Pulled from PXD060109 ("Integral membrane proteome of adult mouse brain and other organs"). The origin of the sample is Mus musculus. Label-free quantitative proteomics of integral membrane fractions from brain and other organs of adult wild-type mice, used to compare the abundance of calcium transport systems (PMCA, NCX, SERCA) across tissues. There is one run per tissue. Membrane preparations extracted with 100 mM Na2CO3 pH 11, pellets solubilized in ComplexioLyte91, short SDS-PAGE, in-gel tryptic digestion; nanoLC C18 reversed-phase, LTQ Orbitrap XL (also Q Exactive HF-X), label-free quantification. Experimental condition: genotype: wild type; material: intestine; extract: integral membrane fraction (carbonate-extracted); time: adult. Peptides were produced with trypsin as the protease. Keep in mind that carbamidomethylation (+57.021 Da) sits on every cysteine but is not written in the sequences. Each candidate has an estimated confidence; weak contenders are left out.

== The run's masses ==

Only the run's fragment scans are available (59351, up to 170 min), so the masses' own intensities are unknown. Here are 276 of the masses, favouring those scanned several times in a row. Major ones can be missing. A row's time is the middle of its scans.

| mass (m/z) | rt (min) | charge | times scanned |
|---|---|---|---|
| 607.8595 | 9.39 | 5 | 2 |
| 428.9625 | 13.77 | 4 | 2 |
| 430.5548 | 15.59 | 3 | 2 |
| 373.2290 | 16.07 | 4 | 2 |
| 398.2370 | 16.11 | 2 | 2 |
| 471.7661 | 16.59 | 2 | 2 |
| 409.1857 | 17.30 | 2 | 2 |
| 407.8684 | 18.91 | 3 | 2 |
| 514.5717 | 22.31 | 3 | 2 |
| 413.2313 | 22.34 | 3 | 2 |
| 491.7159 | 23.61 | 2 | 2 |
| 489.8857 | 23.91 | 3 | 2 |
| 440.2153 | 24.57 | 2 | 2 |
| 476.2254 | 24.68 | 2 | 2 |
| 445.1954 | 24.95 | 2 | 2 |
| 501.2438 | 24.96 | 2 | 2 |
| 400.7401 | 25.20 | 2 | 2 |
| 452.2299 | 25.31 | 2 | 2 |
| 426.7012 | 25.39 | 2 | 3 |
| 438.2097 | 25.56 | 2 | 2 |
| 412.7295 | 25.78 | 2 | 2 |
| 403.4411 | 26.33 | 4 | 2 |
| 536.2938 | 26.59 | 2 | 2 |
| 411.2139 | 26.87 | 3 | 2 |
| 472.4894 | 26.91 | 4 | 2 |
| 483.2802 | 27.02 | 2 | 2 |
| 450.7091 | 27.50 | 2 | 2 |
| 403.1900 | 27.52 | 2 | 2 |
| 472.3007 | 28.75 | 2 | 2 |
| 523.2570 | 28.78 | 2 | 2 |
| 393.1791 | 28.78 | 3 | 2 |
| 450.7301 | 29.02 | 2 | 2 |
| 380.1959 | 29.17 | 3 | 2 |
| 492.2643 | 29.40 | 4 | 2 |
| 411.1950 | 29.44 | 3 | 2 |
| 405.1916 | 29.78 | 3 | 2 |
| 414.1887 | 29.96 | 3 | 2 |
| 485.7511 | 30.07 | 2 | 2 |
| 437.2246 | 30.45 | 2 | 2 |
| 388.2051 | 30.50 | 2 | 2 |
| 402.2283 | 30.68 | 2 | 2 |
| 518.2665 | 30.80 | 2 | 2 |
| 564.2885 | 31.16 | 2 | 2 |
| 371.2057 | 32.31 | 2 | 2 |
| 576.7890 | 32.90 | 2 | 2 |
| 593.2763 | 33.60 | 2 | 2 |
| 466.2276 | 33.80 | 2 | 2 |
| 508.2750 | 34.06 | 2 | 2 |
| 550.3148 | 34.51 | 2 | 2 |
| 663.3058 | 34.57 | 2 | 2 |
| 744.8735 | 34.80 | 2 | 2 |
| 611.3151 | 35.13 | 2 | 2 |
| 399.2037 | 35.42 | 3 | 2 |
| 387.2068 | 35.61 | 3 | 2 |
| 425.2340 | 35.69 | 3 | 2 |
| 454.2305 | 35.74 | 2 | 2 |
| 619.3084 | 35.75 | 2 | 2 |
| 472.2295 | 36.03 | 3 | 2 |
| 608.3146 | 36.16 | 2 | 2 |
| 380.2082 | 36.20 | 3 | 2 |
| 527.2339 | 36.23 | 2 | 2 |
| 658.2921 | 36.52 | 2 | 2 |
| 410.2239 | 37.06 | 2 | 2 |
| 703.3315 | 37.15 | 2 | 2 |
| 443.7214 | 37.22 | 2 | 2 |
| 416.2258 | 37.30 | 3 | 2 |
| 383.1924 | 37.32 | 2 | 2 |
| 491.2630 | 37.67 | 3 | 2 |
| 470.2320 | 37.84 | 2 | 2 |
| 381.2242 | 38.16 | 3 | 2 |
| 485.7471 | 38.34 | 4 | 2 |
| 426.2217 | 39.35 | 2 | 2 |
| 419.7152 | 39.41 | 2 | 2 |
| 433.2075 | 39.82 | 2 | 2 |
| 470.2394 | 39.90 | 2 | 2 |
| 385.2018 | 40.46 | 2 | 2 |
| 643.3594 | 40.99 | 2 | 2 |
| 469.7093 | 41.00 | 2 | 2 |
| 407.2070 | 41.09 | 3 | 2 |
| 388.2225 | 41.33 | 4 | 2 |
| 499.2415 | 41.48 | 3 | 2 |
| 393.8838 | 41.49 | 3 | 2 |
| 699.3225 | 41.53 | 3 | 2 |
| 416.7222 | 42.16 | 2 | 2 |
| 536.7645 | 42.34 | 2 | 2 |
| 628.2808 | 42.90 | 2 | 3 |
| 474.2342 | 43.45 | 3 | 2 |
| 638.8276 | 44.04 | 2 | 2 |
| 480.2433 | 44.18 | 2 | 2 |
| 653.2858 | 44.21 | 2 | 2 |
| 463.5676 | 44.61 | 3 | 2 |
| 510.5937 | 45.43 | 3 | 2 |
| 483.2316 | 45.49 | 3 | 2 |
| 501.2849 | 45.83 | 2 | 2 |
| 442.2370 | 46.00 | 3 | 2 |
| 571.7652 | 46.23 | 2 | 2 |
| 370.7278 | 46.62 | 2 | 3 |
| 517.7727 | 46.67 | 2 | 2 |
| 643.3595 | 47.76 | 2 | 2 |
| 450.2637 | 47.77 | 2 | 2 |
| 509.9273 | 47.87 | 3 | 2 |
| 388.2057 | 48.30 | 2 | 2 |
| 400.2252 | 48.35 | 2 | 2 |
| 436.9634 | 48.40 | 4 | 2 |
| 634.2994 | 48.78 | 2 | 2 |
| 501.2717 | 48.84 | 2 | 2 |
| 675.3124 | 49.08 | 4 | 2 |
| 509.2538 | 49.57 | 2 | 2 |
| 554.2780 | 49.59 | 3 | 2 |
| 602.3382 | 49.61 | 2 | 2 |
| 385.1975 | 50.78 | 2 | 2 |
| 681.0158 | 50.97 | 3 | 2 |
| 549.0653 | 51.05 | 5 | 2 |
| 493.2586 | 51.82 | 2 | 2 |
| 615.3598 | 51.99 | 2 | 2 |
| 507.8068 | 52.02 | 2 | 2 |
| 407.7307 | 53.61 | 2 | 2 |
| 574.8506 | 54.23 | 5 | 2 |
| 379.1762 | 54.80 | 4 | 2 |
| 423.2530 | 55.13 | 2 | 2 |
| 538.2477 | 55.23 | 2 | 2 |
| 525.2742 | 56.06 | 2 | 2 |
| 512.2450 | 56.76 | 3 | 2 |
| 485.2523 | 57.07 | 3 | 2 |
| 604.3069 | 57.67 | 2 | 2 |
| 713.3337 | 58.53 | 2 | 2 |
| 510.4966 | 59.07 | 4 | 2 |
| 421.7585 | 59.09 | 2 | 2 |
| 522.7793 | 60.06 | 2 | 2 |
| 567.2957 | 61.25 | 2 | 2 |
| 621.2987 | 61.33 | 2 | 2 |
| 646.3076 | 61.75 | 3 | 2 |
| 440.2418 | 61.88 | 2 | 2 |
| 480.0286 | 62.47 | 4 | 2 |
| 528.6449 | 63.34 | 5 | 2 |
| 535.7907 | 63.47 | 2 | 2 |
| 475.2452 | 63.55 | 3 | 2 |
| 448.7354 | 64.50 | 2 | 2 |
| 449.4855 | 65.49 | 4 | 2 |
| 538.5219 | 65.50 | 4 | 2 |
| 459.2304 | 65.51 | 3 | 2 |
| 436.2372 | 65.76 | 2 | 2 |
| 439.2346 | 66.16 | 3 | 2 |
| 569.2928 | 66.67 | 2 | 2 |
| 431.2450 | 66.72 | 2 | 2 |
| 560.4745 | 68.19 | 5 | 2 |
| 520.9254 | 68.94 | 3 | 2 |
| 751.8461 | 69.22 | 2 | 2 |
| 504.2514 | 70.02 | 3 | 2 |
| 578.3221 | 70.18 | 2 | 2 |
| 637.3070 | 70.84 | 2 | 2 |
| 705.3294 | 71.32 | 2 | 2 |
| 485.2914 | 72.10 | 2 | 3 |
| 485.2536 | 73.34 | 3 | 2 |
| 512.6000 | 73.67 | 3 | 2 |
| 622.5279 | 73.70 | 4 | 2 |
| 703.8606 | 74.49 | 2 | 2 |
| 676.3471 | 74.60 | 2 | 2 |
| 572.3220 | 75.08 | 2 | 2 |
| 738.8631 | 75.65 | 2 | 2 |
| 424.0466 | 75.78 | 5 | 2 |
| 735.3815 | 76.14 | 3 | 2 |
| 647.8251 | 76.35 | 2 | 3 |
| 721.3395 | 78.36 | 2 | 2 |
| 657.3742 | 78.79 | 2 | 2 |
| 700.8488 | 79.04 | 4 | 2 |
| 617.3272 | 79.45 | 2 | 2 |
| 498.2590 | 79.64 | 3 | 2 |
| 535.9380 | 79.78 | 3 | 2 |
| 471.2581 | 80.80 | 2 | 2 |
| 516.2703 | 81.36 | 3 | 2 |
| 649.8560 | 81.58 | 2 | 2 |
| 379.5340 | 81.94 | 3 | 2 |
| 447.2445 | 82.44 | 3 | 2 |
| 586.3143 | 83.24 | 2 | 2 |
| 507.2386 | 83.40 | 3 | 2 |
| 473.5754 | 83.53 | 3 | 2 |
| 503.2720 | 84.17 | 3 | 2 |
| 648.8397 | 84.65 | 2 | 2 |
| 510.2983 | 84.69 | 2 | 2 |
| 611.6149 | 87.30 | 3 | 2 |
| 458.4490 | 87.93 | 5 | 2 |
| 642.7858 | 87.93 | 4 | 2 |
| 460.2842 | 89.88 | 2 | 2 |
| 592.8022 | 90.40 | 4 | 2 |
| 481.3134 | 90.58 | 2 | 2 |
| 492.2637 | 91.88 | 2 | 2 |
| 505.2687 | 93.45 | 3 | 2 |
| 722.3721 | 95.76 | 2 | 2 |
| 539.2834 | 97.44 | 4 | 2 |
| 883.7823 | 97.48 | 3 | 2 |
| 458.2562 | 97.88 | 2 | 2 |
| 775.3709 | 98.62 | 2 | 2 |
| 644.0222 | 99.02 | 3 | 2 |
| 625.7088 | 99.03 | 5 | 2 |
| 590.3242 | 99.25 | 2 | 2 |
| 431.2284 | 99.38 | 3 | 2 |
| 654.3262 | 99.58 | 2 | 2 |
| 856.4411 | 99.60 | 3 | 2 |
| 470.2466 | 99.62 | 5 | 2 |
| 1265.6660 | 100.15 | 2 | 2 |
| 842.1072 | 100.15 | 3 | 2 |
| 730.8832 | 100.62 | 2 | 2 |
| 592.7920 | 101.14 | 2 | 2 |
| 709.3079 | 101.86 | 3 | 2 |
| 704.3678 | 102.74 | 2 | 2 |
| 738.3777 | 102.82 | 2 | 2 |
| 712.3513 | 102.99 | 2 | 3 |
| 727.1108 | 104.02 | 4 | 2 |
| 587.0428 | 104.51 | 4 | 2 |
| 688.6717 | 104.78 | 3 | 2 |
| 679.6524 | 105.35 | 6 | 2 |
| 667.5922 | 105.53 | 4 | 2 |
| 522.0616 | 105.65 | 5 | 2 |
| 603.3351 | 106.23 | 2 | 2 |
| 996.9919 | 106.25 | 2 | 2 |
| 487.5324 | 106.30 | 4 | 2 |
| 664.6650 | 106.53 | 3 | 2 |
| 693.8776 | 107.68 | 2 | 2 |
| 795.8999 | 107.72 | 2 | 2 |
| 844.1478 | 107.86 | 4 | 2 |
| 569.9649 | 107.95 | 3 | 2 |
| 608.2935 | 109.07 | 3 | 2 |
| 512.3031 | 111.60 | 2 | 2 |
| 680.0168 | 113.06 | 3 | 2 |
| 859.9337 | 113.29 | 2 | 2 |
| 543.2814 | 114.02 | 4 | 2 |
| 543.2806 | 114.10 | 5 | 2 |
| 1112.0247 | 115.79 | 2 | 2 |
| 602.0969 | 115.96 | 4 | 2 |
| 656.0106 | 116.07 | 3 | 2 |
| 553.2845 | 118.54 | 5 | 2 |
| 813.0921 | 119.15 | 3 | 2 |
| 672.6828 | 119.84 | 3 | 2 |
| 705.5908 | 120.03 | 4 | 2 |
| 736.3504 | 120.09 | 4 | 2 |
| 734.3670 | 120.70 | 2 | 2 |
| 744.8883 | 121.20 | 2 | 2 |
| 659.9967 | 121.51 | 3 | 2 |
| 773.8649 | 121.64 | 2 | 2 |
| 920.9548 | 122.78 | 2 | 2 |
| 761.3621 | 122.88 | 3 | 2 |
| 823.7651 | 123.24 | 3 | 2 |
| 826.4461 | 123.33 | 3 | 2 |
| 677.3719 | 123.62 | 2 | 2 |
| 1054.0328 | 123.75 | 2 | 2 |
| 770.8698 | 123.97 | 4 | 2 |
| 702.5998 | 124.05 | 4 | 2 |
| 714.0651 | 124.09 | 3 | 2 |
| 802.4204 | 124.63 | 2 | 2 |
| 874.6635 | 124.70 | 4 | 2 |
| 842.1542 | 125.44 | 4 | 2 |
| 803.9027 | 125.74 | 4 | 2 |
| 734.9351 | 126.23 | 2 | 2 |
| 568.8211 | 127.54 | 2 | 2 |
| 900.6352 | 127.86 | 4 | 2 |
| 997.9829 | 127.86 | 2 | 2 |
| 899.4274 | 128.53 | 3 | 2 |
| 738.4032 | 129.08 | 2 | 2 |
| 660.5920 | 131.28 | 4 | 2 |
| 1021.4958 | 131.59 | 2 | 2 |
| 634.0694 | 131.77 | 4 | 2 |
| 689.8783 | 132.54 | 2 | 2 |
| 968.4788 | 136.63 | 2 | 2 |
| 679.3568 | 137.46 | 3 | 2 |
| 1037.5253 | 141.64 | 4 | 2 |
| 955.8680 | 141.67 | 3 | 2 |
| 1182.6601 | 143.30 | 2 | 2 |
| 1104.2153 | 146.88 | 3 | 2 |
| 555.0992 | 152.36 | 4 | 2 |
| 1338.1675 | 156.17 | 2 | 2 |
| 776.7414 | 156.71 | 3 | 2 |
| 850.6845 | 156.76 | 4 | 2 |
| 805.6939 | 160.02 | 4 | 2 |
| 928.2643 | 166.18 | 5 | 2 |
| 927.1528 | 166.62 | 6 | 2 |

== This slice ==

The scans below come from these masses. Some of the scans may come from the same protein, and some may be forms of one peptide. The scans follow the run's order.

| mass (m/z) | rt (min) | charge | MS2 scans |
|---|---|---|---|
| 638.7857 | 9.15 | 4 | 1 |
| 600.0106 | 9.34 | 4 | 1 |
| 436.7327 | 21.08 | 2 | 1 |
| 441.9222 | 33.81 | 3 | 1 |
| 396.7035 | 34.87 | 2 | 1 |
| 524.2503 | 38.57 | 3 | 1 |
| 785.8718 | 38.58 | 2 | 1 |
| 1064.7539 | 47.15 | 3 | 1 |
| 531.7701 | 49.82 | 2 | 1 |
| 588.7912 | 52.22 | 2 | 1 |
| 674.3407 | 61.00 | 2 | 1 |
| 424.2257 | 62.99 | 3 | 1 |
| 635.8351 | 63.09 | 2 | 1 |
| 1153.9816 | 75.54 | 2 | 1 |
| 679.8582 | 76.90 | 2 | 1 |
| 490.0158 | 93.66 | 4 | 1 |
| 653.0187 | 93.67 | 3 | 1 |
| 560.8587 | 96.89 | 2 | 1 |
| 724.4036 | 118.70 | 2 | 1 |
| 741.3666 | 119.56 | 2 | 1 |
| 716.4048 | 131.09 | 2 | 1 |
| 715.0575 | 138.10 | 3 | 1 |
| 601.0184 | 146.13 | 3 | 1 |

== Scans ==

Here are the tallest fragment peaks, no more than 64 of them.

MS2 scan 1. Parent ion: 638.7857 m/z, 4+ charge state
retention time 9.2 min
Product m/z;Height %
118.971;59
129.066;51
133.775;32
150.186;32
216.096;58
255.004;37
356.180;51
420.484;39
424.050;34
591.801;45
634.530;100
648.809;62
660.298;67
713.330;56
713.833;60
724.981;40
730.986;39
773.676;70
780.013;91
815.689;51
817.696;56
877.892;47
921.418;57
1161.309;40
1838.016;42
Assignments:
mz,ion
356.180,y5++
648.809,y10++
713.330,y11++ +E
877.892,y14++ +SNQ
921.418,y15++ +S
660.298,y16+++ +H
817.696,y20+++
216.096,b2 +TN
634.530,precursor-NH3++++
713.833,y11++ 13C
Assignment: TNEQTHSSNQENNKNDENHRR (0.90)

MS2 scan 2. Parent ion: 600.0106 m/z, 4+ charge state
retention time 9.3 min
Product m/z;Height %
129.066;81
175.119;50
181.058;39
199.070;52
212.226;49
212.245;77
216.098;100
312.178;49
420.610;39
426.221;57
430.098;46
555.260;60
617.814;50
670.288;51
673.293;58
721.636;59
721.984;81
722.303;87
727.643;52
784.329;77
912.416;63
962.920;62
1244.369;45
Assignments:
mz,ion
175.119,y1 +R
312.178,y2 +H
426.221,y3 +N
555.260,y4 +E
670.288,y5 +D
784.329,y6 +N
912.416,y7 +K
727.643,y18+++
216.098,b2 +TN
199.070,b2-NH3
Assignment: TNEQTHSSNQENNKNDENHR as its M+1 isotope (0.90)

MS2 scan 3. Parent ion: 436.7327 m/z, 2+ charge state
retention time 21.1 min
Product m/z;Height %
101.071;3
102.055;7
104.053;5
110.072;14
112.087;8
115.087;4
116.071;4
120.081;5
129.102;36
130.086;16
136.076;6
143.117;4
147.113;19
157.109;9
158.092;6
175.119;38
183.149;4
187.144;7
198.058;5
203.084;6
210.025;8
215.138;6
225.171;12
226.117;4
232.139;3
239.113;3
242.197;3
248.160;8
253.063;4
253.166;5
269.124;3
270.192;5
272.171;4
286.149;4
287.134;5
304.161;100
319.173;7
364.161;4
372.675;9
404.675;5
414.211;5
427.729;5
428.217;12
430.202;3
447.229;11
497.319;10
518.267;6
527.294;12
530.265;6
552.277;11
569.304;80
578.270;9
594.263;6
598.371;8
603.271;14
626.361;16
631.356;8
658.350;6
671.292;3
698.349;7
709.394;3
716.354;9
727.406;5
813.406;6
Assignments:
mz,ion
175.119,y1 +R
304.161,y2 +E
603.271,y5 +PSD
716.354,y6 +L
270.192,b2 +RL
569.304,b5 +PSD
698.349,b6 +E
157.109,y1-H2O
158.092,y1-NH3
286.149,y2-H2O
287.134,y2-NH3
253.166,b2-NH3
552.277,b5-NH3
242.197,a2
427.729,precursor-H2O++
428.217,precursor-NH3++
102.055,imm E
112.087,imm R-NH3
Assignment: RLPSDER (0.95)
Probably mixed in: RQELVTK/2 at m/z 437.26, with y1 147.113, y2 248.160, b3 414.211, b4 527.294, b5 626.361, b6 727.406

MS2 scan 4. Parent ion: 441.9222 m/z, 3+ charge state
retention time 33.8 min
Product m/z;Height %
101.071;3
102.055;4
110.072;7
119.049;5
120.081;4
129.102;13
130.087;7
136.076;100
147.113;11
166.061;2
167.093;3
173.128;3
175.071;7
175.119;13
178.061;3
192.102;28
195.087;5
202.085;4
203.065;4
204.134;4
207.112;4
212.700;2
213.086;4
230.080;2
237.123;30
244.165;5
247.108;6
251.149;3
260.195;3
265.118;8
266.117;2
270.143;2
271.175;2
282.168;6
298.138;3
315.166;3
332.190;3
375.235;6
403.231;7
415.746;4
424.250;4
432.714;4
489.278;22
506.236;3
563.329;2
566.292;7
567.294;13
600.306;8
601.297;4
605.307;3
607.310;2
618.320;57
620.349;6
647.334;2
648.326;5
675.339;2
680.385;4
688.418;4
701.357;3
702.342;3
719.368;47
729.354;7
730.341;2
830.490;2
Assignments:
mz,ion
175.119,y1 +R
563.329,y4 +PYK
282.168,y4++
620.349,y5 +G
830.490,y7 +PL
415.746,y7++
251.149,b2 +IH
110.072,imm H
136.076,imm Y
Assignment: IHKDPLGPYKR (0.98)

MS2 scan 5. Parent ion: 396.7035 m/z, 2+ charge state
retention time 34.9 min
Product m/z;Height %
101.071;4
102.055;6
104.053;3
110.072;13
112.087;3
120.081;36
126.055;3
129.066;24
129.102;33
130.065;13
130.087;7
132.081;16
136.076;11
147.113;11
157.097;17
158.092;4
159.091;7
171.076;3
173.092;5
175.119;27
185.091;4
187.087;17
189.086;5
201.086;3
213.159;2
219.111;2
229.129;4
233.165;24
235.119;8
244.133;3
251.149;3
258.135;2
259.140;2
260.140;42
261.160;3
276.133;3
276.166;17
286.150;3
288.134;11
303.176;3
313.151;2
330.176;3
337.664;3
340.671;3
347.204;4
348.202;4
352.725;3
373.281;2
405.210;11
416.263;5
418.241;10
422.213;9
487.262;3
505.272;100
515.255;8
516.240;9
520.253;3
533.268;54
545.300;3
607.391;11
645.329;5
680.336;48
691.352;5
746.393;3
Assignments:
mz,ion
175.119,y1 +R
347.204,y3 +TA
418.241,y4 +A
505.272,y5 +S
691.352,y6 +W
288.134,b2 +TW
158.092,y1-NH3
229.129,y2-NH3
330.176,y3-NH3
487.262,y5-H2O
244.133,y5-H2O++
337.664,y6-NH3++
260.140,a2
112.087,imm R-NH3
159.091,imm W
Assignment: TWSATAR (0.98)

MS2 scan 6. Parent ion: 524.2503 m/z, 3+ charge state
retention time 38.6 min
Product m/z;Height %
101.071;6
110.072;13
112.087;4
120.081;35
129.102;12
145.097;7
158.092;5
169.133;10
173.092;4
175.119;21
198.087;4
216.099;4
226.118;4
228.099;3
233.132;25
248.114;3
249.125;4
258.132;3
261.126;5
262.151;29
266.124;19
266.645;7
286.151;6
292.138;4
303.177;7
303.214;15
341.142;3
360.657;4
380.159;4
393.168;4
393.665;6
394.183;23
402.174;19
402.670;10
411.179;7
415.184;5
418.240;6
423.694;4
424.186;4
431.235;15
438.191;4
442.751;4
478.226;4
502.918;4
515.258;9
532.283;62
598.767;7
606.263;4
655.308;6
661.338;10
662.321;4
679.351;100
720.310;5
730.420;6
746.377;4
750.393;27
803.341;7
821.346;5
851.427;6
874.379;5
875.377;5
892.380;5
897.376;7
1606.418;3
Assignments:
mz,ion
175.119,y1 +R
303.177,y2 +Q
431.235,y3 +Q
532.283,y4 +T
266.645,y4++
679.351,y5 +F
750.393,y6 +A
266.124,b3 +GAH
394.183,b4 +Q
606.263,b6 +PD
720.310,b7 +N
360.657,b7++
821.346,b8 +T
411.179,b8++
158.092,y1-NH3
286.151,y2-NH3
515.258,y4-NH3
258.132,y4-NH3++
661.338,y5-H2O
662.321,y5-NH3
248.114,b3-H2O
803.341,b8-H2O
402.174,b8-H2O++
402.670,b8-NH3++
874.379,b9-H2O
101.071,a2
145.097,int(TA-CO)
173.092,int(TA)
198.087,int(NT-H2O)
216.099,int(NT)
226.118,int(QP)
249.125,int(FT)
341.142,int(QPD)
110.072,imm H
112.087,imm R-NH3
120.081,imm F
875.377,b9-H2O 13C
Assignment: GAHQPDNTAFTQQR (0.99)

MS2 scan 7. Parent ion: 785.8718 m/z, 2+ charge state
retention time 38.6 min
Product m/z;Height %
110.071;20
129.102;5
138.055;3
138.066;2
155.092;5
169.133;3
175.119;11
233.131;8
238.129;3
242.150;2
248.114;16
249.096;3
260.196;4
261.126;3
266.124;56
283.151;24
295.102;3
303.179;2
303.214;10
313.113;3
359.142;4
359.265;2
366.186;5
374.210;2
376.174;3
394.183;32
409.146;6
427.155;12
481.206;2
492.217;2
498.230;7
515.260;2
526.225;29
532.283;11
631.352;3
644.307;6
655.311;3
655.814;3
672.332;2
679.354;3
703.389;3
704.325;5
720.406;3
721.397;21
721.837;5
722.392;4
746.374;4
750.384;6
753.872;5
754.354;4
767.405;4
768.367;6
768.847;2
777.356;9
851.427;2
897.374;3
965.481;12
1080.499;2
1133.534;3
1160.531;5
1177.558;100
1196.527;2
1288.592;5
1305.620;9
The same neutral mass as scan 6, in a different charge state and at about the same time. Shared peaks include that scan's b3, b4, y1, y2, y4, y5 and y6.
Assignments:
mz,ion
175.119,y1 +R
303.179,y2 +Q
532.283,y4 +TQ
679.354,y5 +F
750.384,y6 +A
851.427,y7 +T
965.481,y8 +N
1080.499,y9 +D
1177.558,y10 +P
1305.620,y11 +Q
721.837,y12++ +H
266.124,b3 +GAH
394.183,b4 +Q
515.260,y4-NH3
1160.531,y10-NH3
1288.592,y11-NH3
644.307,y11-H2O++
248.114,b3-H2O
376.174,b4-H2O
238.129,a3
366.186,a4
777.356,precursor-NH3++
110.071,imm H
Assignment: GAHQPDNTAFTQQR (0.99)

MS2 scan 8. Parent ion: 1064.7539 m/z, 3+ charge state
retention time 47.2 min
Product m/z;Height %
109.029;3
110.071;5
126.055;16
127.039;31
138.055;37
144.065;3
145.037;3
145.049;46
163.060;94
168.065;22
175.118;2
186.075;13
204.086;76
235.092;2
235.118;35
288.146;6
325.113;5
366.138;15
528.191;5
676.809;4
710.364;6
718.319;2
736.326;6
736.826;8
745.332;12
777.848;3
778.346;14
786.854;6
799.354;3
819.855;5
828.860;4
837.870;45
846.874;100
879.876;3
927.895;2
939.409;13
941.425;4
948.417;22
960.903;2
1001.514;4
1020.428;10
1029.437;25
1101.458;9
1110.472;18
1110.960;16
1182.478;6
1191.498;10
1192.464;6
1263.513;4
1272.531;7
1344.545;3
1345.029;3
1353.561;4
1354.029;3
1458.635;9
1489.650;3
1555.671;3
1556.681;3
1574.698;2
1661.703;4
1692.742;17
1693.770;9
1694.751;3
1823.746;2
Assignments:
mz,ion
175.118,y1 +R
710.364,y5
941.425,y7 +CA
676.809,y11++
235.118,b2 +HP
288.146,b3-H2O
138.055,HexNAc fragment
144.065,HexNAc fragment
168.065,HexNAc-2H2O
186.075,HexNAc-H2O
204.086,HexNAc
366.138,HexHexNAc
528.191,Hex2HexNAc
745.332,Y0++
846.874,Y1++
948.417,Y2++
1029.437,Y3++
1110.472,Y4++
1191.498,Y5++
1489.650,Y0
1692.742,Y1
110.071,imm H
Assignment: HPAN(+1702.58)ECAPYQFR (0.90)

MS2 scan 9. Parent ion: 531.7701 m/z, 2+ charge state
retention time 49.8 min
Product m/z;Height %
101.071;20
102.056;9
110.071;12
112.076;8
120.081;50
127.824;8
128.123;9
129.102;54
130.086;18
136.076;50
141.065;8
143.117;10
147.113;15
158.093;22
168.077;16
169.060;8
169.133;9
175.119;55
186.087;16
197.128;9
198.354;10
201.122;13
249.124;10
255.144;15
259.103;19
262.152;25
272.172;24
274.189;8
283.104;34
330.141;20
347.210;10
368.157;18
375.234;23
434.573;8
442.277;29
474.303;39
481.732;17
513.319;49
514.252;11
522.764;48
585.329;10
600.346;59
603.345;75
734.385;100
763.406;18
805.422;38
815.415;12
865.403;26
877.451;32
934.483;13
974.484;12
Assignments:
mz,ion
175.119,y1 +R
272.172,y2 +P
442.277,y4 +GL
513.319,y5 +A
600.346,y6 +S
763.406,y7 +Y
877.451,y8 +N
186.087,b2 +QG
255.144,y2-NH3
168.077,b2-H2O
169.060,b2-NH3
283.104,b3-NH3
101.071,a1
158.093,a2
522.764,precursor-H2O++
136.076,imm Y
Assignment: QGNYSAGLPR (0.99)
Probably mixed in: GSNAMEVTVR/2 at m/z 532.26, with b3 259.103, y2 274.189, b4 330.141, y3 375.234, y4 474.303, y5 603.345, y6 734.385, y7 805.422

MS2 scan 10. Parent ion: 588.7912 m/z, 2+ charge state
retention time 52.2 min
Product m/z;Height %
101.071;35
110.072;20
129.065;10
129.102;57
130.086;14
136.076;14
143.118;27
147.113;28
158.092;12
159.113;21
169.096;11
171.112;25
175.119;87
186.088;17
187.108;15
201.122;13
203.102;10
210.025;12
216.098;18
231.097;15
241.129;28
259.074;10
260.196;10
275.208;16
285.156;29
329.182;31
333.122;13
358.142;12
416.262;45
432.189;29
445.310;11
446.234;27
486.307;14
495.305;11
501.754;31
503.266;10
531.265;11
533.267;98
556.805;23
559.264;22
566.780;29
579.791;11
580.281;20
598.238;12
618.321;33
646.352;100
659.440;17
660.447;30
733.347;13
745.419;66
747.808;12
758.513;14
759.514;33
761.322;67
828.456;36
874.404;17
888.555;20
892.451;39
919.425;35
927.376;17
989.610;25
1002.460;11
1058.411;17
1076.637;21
Assignments:
mz,ion
175.119,y1 +R
416.262,y3 +LQ
618.321,y5 +SD
733.347,y6 +D
919.425,y7 +W
559.264,b4
761.322,b6 +SD
874.404,b7 +L
1002.460,b8 +Q
158.092,y1-NH3
241.129,b2-NH3
531.265,a4
579.791,precursor-H2O++
580.281,precursor-NH3++
101.071,imm Q
Assignment: TRWDSDLQR (0.99)
Probably mixed in: VGQM(+15.99)VISGVDR/2 at m/z 588.81, with b3 285.156, b4 432.189, y4 446.234, y5 533.267, y6 646.352, y7 745.419, y8 892.451

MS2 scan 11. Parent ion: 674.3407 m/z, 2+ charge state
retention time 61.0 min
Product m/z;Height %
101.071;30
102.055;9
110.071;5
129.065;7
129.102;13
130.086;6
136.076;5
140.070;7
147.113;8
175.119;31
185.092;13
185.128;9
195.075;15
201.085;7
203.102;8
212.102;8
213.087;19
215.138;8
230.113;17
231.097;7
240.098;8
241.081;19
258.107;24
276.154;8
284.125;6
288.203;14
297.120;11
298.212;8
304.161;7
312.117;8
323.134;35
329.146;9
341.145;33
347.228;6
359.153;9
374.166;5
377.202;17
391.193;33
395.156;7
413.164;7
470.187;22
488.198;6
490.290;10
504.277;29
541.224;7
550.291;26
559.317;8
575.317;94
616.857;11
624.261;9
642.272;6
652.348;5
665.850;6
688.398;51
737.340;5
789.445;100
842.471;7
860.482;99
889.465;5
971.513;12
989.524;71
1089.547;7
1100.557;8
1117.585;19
Assignments:
mz,ion
175.119,y1 +R
304.161,y2 +E
391.193,y3 +S
504.277,y4 +L
575.317,y5 +A
688.398,y6 +I
789.445,y7 +T
860.482,y8 +A
989.524,y9 +E
1117.585,y10 +Q
231.097,b2 +ET
359.153,b3 +Q
488.198,b4 +E
374.166,y3-NH3
842.471,y8-H2O
971.513,y9-H2O
1100.557,y10-NH3
550.291,y10-H2O++
213.087,b2-H2O
341.145,b3-H2O
470.187,b4-H2O
541.224,b5-H2O
642.272,b6-H2O
102.055,a1
203.102,a2
185.128,int(IA)
201.085,int(EA)
212.102,int(TQ-H2O)
215.138,int(TI)
230.113,int(TQ)
240.098,int(QE-H2O)
258.107,int(QE)
298.212,int(IAL)
329.146,int(QEA)
101.071,imm Q
Assignment: ETQEATIALSER (0.99)

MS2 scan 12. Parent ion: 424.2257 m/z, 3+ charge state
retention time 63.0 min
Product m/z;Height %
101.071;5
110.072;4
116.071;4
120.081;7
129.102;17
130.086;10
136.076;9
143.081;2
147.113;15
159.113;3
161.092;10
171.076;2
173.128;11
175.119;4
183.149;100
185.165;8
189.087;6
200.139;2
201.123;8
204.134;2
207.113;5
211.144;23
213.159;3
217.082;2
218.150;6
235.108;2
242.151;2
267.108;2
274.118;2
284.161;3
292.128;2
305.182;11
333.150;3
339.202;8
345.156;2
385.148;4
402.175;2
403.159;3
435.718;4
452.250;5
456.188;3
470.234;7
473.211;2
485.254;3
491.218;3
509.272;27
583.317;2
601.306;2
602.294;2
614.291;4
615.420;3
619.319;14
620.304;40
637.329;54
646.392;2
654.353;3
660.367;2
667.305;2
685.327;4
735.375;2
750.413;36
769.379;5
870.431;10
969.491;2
Assignments:
mz,ion
147.113,y1 +K
204.134,y2 +G
470.234,y4 +HE
583.317,y5 +I
654.353,y6 +A
769.379,y7 +D
870.431,y8 +T
435.718,y8++
969.491,y9 +V
485.254,y9++
189.087,b2 +TS
129.102,y1-H2O
130.086,y1-NH3
637.329,y6-NH3
171.076,b2-H2O
284.161,b3-H2O
161.092,a2
110.072,imm H
Assignment: TSLVTDAIHEGK (0.99)

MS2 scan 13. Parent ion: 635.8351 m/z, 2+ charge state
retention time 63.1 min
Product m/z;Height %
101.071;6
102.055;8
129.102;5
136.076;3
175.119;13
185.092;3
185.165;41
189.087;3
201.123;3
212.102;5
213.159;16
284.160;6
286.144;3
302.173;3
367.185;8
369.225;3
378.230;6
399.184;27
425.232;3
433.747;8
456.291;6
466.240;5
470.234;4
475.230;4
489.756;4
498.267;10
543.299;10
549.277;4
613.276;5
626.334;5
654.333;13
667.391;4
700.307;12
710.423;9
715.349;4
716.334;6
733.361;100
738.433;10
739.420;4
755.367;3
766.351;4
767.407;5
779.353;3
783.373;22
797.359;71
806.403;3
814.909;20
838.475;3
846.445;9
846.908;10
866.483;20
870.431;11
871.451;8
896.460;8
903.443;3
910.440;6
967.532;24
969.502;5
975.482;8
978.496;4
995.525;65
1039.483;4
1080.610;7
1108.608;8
Same neutral mass as scan 12, in a different charge state and at about the same time. Shared peaks include scan 12's b2, y4, y8 and y9.
Assignments:
mz,ion
470.234,y4
870.431,y8
969.502,y9 +V
189.087,b2 +TS
302.173,b3 +L
129.102,y1-H2O
284.160,b3-H2O
102.055,imm E
Assignment: TSLVTDAIHEGK (0.90)
Probably mixed in: VLSRPNAQELPSM(+15.99)YQR/3 at m/z 635.66, with y1 175.119, b2 213.159, b4 456.291, y3 466.240, y4 613.276, b6 667.391, y5 700.307, y6 797.359, b8 866.483, y7 910.440, b9 995.525, y8 1039.483, b10 1108.608

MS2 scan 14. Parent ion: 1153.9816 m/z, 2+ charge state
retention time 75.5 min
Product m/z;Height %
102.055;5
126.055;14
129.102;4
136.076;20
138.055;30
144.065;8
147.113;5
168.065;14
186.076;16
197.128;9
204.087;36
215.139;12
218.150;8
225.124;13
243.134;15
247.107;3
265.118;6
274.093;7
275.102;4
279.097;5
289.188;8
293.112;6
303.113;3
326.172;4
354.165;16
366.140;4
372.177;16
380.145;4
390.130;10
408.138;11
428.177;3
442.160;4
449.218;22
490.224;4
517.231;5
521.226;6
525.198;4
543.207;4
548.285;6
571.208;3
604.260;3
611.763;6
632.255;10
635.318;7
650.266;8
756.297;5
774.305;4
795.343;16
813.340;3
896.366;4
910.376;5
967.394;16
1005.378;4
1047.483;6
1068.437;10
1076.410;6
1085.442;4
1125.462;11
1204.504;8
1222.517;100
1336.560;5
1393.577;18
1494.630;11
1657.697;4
Assignments:
mz,ion
147.113,y1 +K
218.150,y2 +A
289.188,y3 +A
449.218,y4 +C
548.285,y5 +V
635.318,y6 +S
795.343,y7 +C
910.376,y8 +D
967.394,y9 +G
1068.437,y10 +T
1125.462,y11 +G
1222.517,y12 +P
611.763,y12++
1336.560,y13 +N
1393.577,y14 +G
1494.630,y15 +T
1657.697,y16 +Y
243.134,b2 +EL
372.177,b3 +E
650.266,b5 +YD
1085.442,b9
129.102,y1-H2O
1204.504,y12-H2O
225.124,b2-H2O
354.165,b3-H2O
517.231,b4-H2O
632.255,b5-H2O
896.366,b7-H2O
102.055,a1
215.139,a2
247.107,int(YT-H2O)
265.118,int(YT)
275.102,int(EY-H2O)
279.097,int(YD)
293.112,int(EY)
303.113,int(CAA)
380.145,int(DYT)
390.130,int(EYD-H2O)
408.138,int(EYD)
428.177,int(PGTGD)
442.160,int(YDY)
521.226,int(LEYD)
543.207,int(YDYT)
136.076,imm Y
Assignment: ELEYDYTGNPGTGDCSVCAAK (0.99)

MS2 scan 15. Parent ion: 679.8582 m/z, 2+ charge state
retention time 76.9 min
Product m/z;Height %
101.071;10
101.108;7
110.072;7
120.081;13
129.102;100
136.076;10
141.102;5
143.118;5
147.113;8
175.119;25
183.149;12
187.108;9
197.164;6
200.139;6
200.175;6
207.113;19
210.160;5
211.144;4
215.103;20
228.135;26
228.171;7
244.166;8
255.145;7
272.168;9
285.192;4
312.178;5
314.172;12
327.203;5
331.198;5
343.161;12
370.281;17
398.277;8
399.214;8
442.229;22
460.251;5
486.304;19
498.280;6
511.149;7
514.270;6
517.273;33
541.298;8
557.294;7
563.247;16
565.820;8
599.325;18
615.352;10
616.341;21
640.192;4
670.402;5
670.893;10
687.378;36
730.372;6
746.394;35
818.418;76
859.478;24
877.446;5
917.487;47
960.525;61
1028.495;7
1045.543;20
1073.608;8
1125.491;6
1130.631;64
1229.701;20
Assignments:
mz,ion
175.119,y1 +R
272.168,y2 +P
460.251,y4 +ST
517.273,y5 +G
616.341,y6 +V
687.378,y7 +A
818.418,y8 +M
917.487,y9 +V
1045.543,y10 +Q
215.103,b2 +VD
314.172,b3 +V
442.229,b4 +Q
541.298,b5 +V
255.145,y2-NH3
514.270,y10-H2O++
187.108,a2
228.135,int(AVG)
327.203,int(VQV)
343.161,int(DVQ)
101.071,imm Q
Assignment: VDVQVMAVGSTPR (0.99)
Probably mixed in: KVGITLFTVSHR/2 at m/z 679.40, with b2 228.171, b3 285.192, y2 312.178, b4 398.277, y4 498.280, y5 599.325, y6 746.394, y7 859.478, y8 960.525, y9 1073.608, y10 1130.631, y11 1229.701

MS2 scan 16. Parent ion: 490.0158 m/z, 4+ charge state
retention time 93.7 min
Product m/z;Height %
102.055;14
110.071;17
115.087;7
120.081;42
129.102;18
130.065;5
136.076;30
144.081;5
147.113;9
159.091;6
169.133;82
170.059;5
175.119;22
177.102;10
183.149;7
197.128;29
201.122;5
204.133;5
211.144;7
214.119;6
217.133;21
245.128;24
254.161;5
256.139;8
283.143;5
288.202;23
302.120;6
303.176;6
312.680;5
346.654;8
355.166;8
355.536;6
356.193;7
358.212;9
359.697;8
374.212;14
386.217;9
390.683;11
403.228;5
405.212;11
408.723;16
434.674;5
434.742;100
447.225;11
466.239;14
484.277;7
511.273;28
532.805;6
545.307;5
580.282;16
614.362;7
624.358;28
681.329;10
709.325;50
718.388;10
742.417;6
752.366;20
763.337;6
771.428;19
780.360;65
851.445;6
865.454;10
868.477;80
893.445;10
Assignments:
mz,ion
175.119,y1 +R
303.176,y2 +Q
374.212,y3 +A
511.273,y4 +H
256.139,y4++
624.358,y5 +L
312.680,y5++
771.428,y6 +F
386.217,y6++
868.477,y7 +P
434.742,y7++
484.277,y8++ +V
532.805,y9++ +P
355.536,y9+++
254.161,b2 +RP
466.239,b4 +PD
580.282,b5 +N
709.325,b6 +E
355.166,b6++
780.360,b7 +A
390.683,b7++
893.445,b8 +L
447.225,b8++
851.445,y7-NH3
346.654,b6-NH3++
763.337,b7-NH3
681.329,a6
752.366,a7
865.454,a8
169.133,int(PV-CO)
183.149,int(LP-CO)
197.128,int(PV)
211.144,int(LP)
217.133,int(PF-CO)
245.128,int(PF)
358.212,int(PFL)
102.055,imm E
110.071,imm H
120.081,imm F
Assignment: RPPDNEALPVPFLHAQR (0.99)

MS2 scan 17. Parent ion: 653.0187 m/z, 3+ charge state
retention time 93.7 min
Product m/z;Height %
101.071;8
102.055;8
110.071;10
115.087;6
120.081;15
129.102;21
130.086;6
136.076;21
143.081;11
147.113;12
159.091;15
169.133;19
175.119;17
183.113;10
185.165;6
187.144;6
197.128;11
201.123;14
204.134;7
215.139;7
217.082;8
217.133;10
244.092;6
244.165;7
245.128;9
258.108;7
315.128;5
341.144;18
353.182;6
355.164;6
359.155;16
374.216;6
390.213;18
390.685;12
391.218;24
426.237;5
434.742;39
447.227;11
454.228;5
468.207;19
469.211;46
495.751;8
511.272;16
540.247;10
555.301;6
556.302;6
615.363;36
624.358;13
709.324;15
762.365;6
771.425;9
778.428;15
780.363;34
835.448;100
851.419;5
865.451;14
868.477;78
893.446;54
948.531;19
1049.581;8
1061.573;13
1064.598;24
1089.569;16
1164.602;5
The same neutral mass as scan 16, in a different charge state and at about the same time. Recurring here: scan 16's b8++, y1, y3, y4, y5, y6, y7 and y7++.
Assignments:
mz,ion
175.119,y1 +R
374.216,y3 +AQ
511.272,y4 +H
624.358,y5 +L
771.425,y6 +F
868.477,y7 +P
434.742,y7++
1064.598,y9 +PV
709.324,b6
355.164,b6++
780.363,b7 +A
390.685,b7++
893.446,b8 +L
447.227,b8++
495.751,b9++ +P
1089.569,b10 +V
865.451,a8
1061.573,a10
315.128,int(NEA)
101.071,imm Q
102.055,imm E
110.071,imm H
120.081,imm F
Assignment: RPPDNEALPVPFLHAQR (0.99)
Probably mixed in: AADTIGYPVMIR/2 at m/z 653.85, with b2 143.081, b3 258.108, b4 359.155, y5 615.363, y6 778.428, y7 835.448, y8 948.531, y9 1049.581, y10 1164.602

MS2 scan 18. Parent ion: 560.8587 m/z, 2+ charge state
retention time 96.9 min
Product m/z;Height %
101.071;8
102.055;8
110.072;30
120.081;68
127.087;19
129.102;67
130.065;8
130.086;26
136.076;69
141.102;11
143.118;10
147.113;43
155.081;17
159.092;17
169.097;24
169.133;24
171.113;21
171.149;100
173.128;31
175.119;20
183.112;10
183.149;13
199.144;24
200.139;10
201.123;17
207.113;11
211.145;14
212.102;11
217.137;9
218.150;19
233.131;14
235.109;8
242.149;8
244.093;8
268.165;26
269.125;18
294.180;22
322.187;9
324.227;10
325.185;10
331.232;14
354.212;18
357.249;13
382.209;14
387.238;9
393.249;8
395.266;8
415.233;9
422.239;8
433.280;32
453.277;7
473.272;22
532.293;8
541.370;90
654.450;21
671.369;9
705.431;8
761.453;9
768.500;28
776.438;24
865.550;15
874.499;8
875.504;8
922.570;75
Assignments:
mz,ion
147.113,y1 +K
218.150,y2 +A
331.232,y3 +L
541.370,y5 +PI
654.450,y6 +L
768.500,y7 +N
865.550,y8 +P
433.280,y8++
922.570,y9 +G
199.144,b2 +VV
129.102,y1-H2O
130.086,y1-NH3
200.139,y2-H2O
201.123,y2-NH3
453.277,y9-NH3++
171.149,a2
269.125,int(GPN)
324.227,int(LPI)
325.185,int(PNL)
382.209,int(GPNL)
395.266,int(PILA)
422.239,int(PNLP)
Assignment: VVGPNLPILAK (0.99)

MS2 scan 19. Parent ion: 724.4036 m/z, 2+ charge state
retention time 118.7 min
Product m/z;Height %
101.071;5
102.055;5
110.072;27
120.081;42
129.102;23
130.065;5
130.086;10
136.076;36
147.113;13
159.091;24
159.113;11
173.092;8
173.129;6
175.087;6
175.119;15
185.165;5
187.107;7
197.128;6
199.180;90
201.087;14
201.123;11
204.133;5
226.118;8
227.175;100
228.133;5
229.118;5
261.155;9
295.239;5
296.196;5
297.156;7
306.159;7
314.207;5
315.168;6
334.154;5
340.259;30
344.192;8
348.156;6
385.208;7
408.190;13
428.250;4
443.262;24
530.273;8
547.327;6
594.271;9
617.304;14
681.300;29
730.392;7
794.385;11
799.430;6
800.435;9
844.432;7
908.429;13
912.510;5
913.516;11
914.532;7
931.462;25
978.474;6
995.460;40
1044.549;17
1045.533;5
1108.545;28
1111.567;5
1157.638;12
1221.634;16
Assignments:
mz,ion
147.113,y1 +K
204.133,y2 +G
261.155,y3 +G
408.190,y4 +M(+15.99)
594.271,y5 +W
681.300,y6 +S
794.385,y7 +I
908.429,y8 +N
995.460,y9 +S
1108.545,y10 +L
1221.634,y11 +I
227.175,b2 +LI
340.259,b3 +I
129.102,y1-H2O
130.086,y1-NH3
187.107,y2-NH3
344.192,y4-CH4SO
530.273,y5-CH4SO
617.304,y6-CH4SO
730.392,y7-CH4SO
844.432,y8-CH4SO
931.462,y9-CH4SO
1044.549,y10-CH4SO
199.180,a2
173.129,int(LS-CO)
201.123,int(LS)
228.133,int(NI)
296.196,int(ILS-H2O)
297.156,int(LSN-H2O)
314.207,int(ILS)
315.168,int(LSN)
428.250,int(ILSN)
159.091,imm W
Assignment: LIILSNISWM(+15.99)GGK (0.99)

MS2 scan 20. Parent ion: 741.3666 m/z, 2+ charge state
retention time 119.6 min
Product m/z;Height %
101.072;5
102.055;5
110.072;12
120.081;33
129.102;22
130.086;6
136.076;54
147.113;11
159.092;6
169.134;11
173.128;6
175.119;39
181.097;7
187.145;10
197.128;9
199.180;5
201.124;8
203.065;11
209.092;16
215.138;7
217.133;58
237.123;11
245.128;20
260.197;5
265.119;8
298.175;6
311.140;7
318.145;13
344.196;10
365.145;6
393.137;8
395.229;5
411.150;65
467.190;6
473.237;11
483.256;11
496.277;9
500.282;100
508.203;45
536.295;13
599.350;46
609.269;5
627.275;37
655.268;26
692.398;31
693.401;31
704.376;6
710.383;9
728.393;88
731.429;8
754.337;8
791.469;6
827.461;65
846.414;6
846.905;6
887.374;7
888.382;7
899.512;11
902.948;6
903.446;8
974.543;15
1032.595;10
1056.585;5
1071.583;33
Assignments:
mz,ion
175.119,y1 +R
500.282,y4 +PLD
599.350,y5 +V
728.393,y6 +E
827.461,y7 +V
1071.583,y9 +PF
536.295,y9++
209.092,b2 +(-17.03)-QP
411.150,b4 +SD
508.203,b5 +P
655.268,b6 +F
754.337,b7 +V
483.256,y4-NH3
710.383,y6-H2O
393.137,b4-H2O
181.097,a2
627.275,a6
169.134,int(VP-CO)
197.128,int(VP)
203.065,int(SD)
217.133,int(PF-CO)
245.128,int(PF)
344.196,int(PFV)
473.237,int(PFVE)
101.072,imm Q
102.055,imm E
120.081,imm F
Assignment: (-17.03)-QPSDPFVEVPLDR (0.99)

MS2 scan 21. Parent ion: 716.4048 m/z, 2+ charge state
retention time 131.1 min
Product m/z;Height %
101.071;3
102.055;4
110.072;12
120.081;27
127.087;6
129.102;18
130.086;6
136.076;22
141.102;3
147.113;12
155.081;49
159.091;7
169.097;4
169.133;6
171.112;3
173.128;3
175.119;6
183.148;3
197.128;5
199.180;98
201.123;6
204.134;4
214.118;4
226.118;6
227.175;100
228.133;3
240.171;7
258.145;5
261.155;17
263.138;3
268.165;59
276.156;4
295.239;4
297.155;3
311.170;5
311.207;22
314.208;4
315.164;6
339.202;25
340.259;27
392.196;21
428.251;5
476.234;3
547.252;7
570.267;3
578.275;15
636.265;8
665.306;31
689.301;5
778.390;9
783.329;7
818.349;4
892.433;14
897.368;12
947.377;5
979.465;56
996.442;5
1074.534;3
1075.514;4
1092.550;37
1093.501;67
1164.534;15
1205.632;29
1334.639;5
Compared with scan 19, the neutral mass is about 16.00 Da lighter. The peaks in common include scan 19's b2, b3, y1, y2 and y3. Shifted by that mass: scan 19's y4 to 392.196, y5 to 578.275, y6 to 665.306, y7 to 778.390, y8 to 892.433.
Assignments:
mz,ion
147.113,y1 +K
204.134,y2 +G
261.155,y3 +G
392.196,y4 +M
578.275,y5 +W
665.306,y6 +S
778.390,y7 +I
892.433,y8 +N
979.465,y9 +S
1092.550,y10 +L
1205.632,y11 +I
227.175,b2 +LI
340.259,b3 +I
129.102,y1-H2O
130.086,y1-NH3
1074.534,y10-H2O
1075.514,y10-NH3
199.180,a2
173.128,int(LS-CO)
201.123,int(LS)
228.133,int(NI)
297.155,int(LSN-H2O)
314.208,int(ILS)
315.164,int(LSN)
428.251,int(ILSN)
159.091,imm W
Assignment: LIILSNISWMGGK (0.99)

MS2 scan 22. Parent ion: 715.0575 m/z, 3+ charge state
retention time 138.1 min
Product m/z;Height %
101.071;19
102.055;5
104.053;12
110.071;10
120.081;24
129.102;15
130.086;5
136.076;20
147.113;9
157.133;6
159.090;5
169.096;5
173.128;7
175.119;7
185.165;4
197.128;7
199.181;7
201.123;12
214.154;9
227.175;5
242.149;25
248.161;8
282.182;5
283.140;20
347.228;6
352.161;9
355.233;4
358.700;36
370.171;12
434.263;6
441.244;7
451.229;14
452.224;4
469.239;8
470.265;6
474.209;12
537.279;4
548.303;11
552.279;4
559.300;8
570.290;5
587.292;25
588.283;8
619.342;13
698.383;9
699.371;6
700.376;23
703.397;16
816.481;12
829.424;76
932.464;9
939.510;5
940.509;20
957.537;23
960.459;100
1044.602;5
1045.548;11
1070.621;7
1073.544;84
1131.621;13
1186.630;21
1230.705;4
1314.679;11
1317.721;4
Assignments:
mz,ion
147.113,y1 +K
248.161,y2 +T
347.228,y3 +V
434.263,y4 +S
548.303,y5 +N
619.342,y6 +A
358.700,y7++ +P
957.537,y9 +QL
1070.621,y10 +I
474.209,b4
587.292,b5 +L
700.376,b6 +L
829.424,b7 +E
960.459,b8 +M
1073.544,b9 +L
537.279,b9++
1186.630,b10 +I
1314.679,b11 +Q
129.102,y1-H2O
130.086,y1-NH3
698.383,y7-H2O
699.371,y7-NH3
940.509,y9-NH3
470.265,y9-H2O++
559.300,a5
932.464,a8
1045.548,a9
169.096,int(PA)
173.128,int(VT-CO)
199.181,int(LL-CO)
201.123,int(VT)
214.154,int(IQ-CO)
227.175,int(LL)
242.149,int(IQ)
282.182,int(LPA)
283.140,int(PAN)
355.233,int(LIQ)
370.171,int(PANS)
469.239,int(PANSV)
570.290,int(PANSVT)
101.071,imm Q
102.055,imm E
104.053,imm M
110.071,imm H
Assignment: (-17.03)-QQPHLLEMLIQLPANSVTK (0.99)

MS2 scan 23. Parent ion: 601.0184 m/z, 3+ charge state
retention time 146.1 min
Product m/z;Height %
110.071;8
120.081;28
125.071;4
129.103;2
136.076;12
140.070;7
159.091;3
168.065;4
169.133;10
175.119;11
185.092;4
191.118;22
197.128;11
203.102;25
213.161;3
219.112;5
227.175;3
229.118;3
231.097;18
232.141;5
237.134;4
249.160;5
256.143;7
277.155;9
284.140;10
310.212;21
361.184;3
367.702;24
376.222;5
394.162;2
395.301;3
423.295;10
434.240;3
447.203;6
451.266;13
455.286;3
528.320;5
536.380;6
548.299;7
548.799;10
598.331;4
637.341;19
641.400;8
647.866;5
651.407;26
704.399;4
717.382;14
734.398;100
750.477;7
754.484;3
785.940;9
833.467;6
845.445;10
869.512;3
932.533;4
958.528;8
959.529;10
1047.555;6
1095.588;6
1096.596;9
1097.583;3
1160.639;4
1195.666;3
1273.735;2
Assignments:
mz,ion
175.119,y1 +R
451.266,y3 +YL
637.341,y4 +W
734.398,y5 +P
367.702,y5++
833.467,y6 +V
932.533,y7 +V
1047.555,y8 +D
1160.639,y9 +L
1273.735,y10 +L
219.112,b2 +AF
528.320,b5 +PVL
641.400,b6 +L
754.484,b7 +L
869.512,b8 +D
434.240,y3-NH3
191.118,a2
169.133,int(PV-CO)
197.128,int(PV)
213.161,int(VL)
227.175,int(LL)
229.118,int(LD)
249.160,int(YL-CO)
256.143,int(PW-CO)
277.155,int(YL)
284.140,int(PW)
310.212,int(PVL)
423.295,int(PVLL)
447.203,int(PWY)
455.286,int(LLLD)
536.380,int(PVLLL)
651.407,int(PVLLLD)
120.081,imm F
136.076,imm Y
159.091,imm W
Assignment: AFPVLLLDVVPWYLR (0.99)
Probably mixed in: TEYLVVHLQGSLVEGR/3 at m/z 600.66, with b2 231.097, y2 232.141, y3 361.184, b3 394.162, y8 845.445, y9 958.528, y10 1095.588

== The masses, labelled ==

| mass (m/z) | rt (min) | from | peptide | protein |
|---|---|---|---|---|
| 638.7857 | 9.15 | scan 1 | TNEQTHSSNQENNKNDENHRR | Btnl2 (or a close relative) |
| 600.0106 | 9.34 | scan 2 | TNEQTHSSNQENNKNDENHR as its M+1 isotope | Btnl2 (or a close relative) |
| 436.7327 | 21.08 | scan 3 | RLPSDER | Btnl2 (or a close relative) |
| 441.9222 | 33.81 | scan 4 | IHKDPLGPYKR | Cd48 |
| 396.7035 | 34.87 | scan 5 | TWSATAR | Tmem30b |
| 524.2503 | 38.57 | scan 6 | GAHQPDNTAFTQQR | Tmem30b |
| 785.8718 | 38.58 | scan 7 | GAHQPDNTAFTQQR | Tmem30b |
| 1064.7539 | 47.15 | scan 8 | HPAN(+1702.58)ECAPYQFR | Tmem30b |
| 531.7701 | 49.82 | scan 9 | QGNYSAGLPR | Tmem30b |
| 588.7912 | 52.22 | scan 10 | TRWDSDLQR | Pigt |
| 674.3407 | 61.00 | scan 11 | ETQEATIALSER | Btnl2 (or a close relative) |
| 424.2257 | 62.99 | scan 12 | TSLVTDAIHEGK | Btnl2 (or a close relative) |
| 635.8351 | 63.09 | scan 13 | TSLVTDAIHEGK | Btnl2 (or a close relative) |
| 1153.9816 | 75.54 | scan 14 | ELEYDYTGNPGTGDCSVCAAK | Tmem30b |
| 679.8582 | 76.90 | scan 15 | VDVQVMAVGSTPR | Btnl2 (or a close relative) |
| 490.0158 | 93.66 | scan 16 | RPPDNEALPVPFLHAQR | Pigt |
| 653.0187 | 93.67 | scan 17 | RPPDNEALPVPFLHAQR | Pigt |
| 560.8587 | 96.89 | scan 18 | VVGPNLPILAK | Btnl2 (or a close relative) |
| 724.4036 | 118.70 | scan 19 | LIILSNISWM(+15.99)GGK | Tmem30b |
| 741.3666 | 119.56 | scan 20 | (-17.03)-QPSDPFVEVPLDR | Tmem30b |
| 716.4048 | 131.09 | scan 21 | LIILSNISWMGGK | Tmem30b |
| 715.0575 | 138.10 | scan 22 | (-17.03)-QQPHLLEMLIQLPANSVTK | Pigt |
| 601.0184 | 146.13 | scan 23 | AFPVLLLDVVPWYLR | Pigt |

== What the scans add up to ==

- Scans 1, 2, 3, 11, 12, 13, 15 and 18: 7 peptides of Isoform 2 of Butyrophilin-like protein 2 (Btnl2, O70355-2). These scans cover residues 31-41, 227-238, 312-323, 354-366 and 485-512 of its 514 residues. Each could also come from a close relative.
- Scans 5, 6, 7, 8, 9, 14, 19, 20 and 21: 7 peptides of Cell cycle control protein 50B (Tmem30b, Q8BHG3). These scans cover residues 2-22, 62-82, 142-153, 181-193, 271-280 and 301-313 of its 353 residues.
- Scans 10, 16, 17, 22 and 23: 4 peptides of GPI-anchor transamidase component PIGT (Pigt, Q8BXQ2). These scans cover residues 56-64, 344-360, 384-398 and 427-445 of its 582 residues.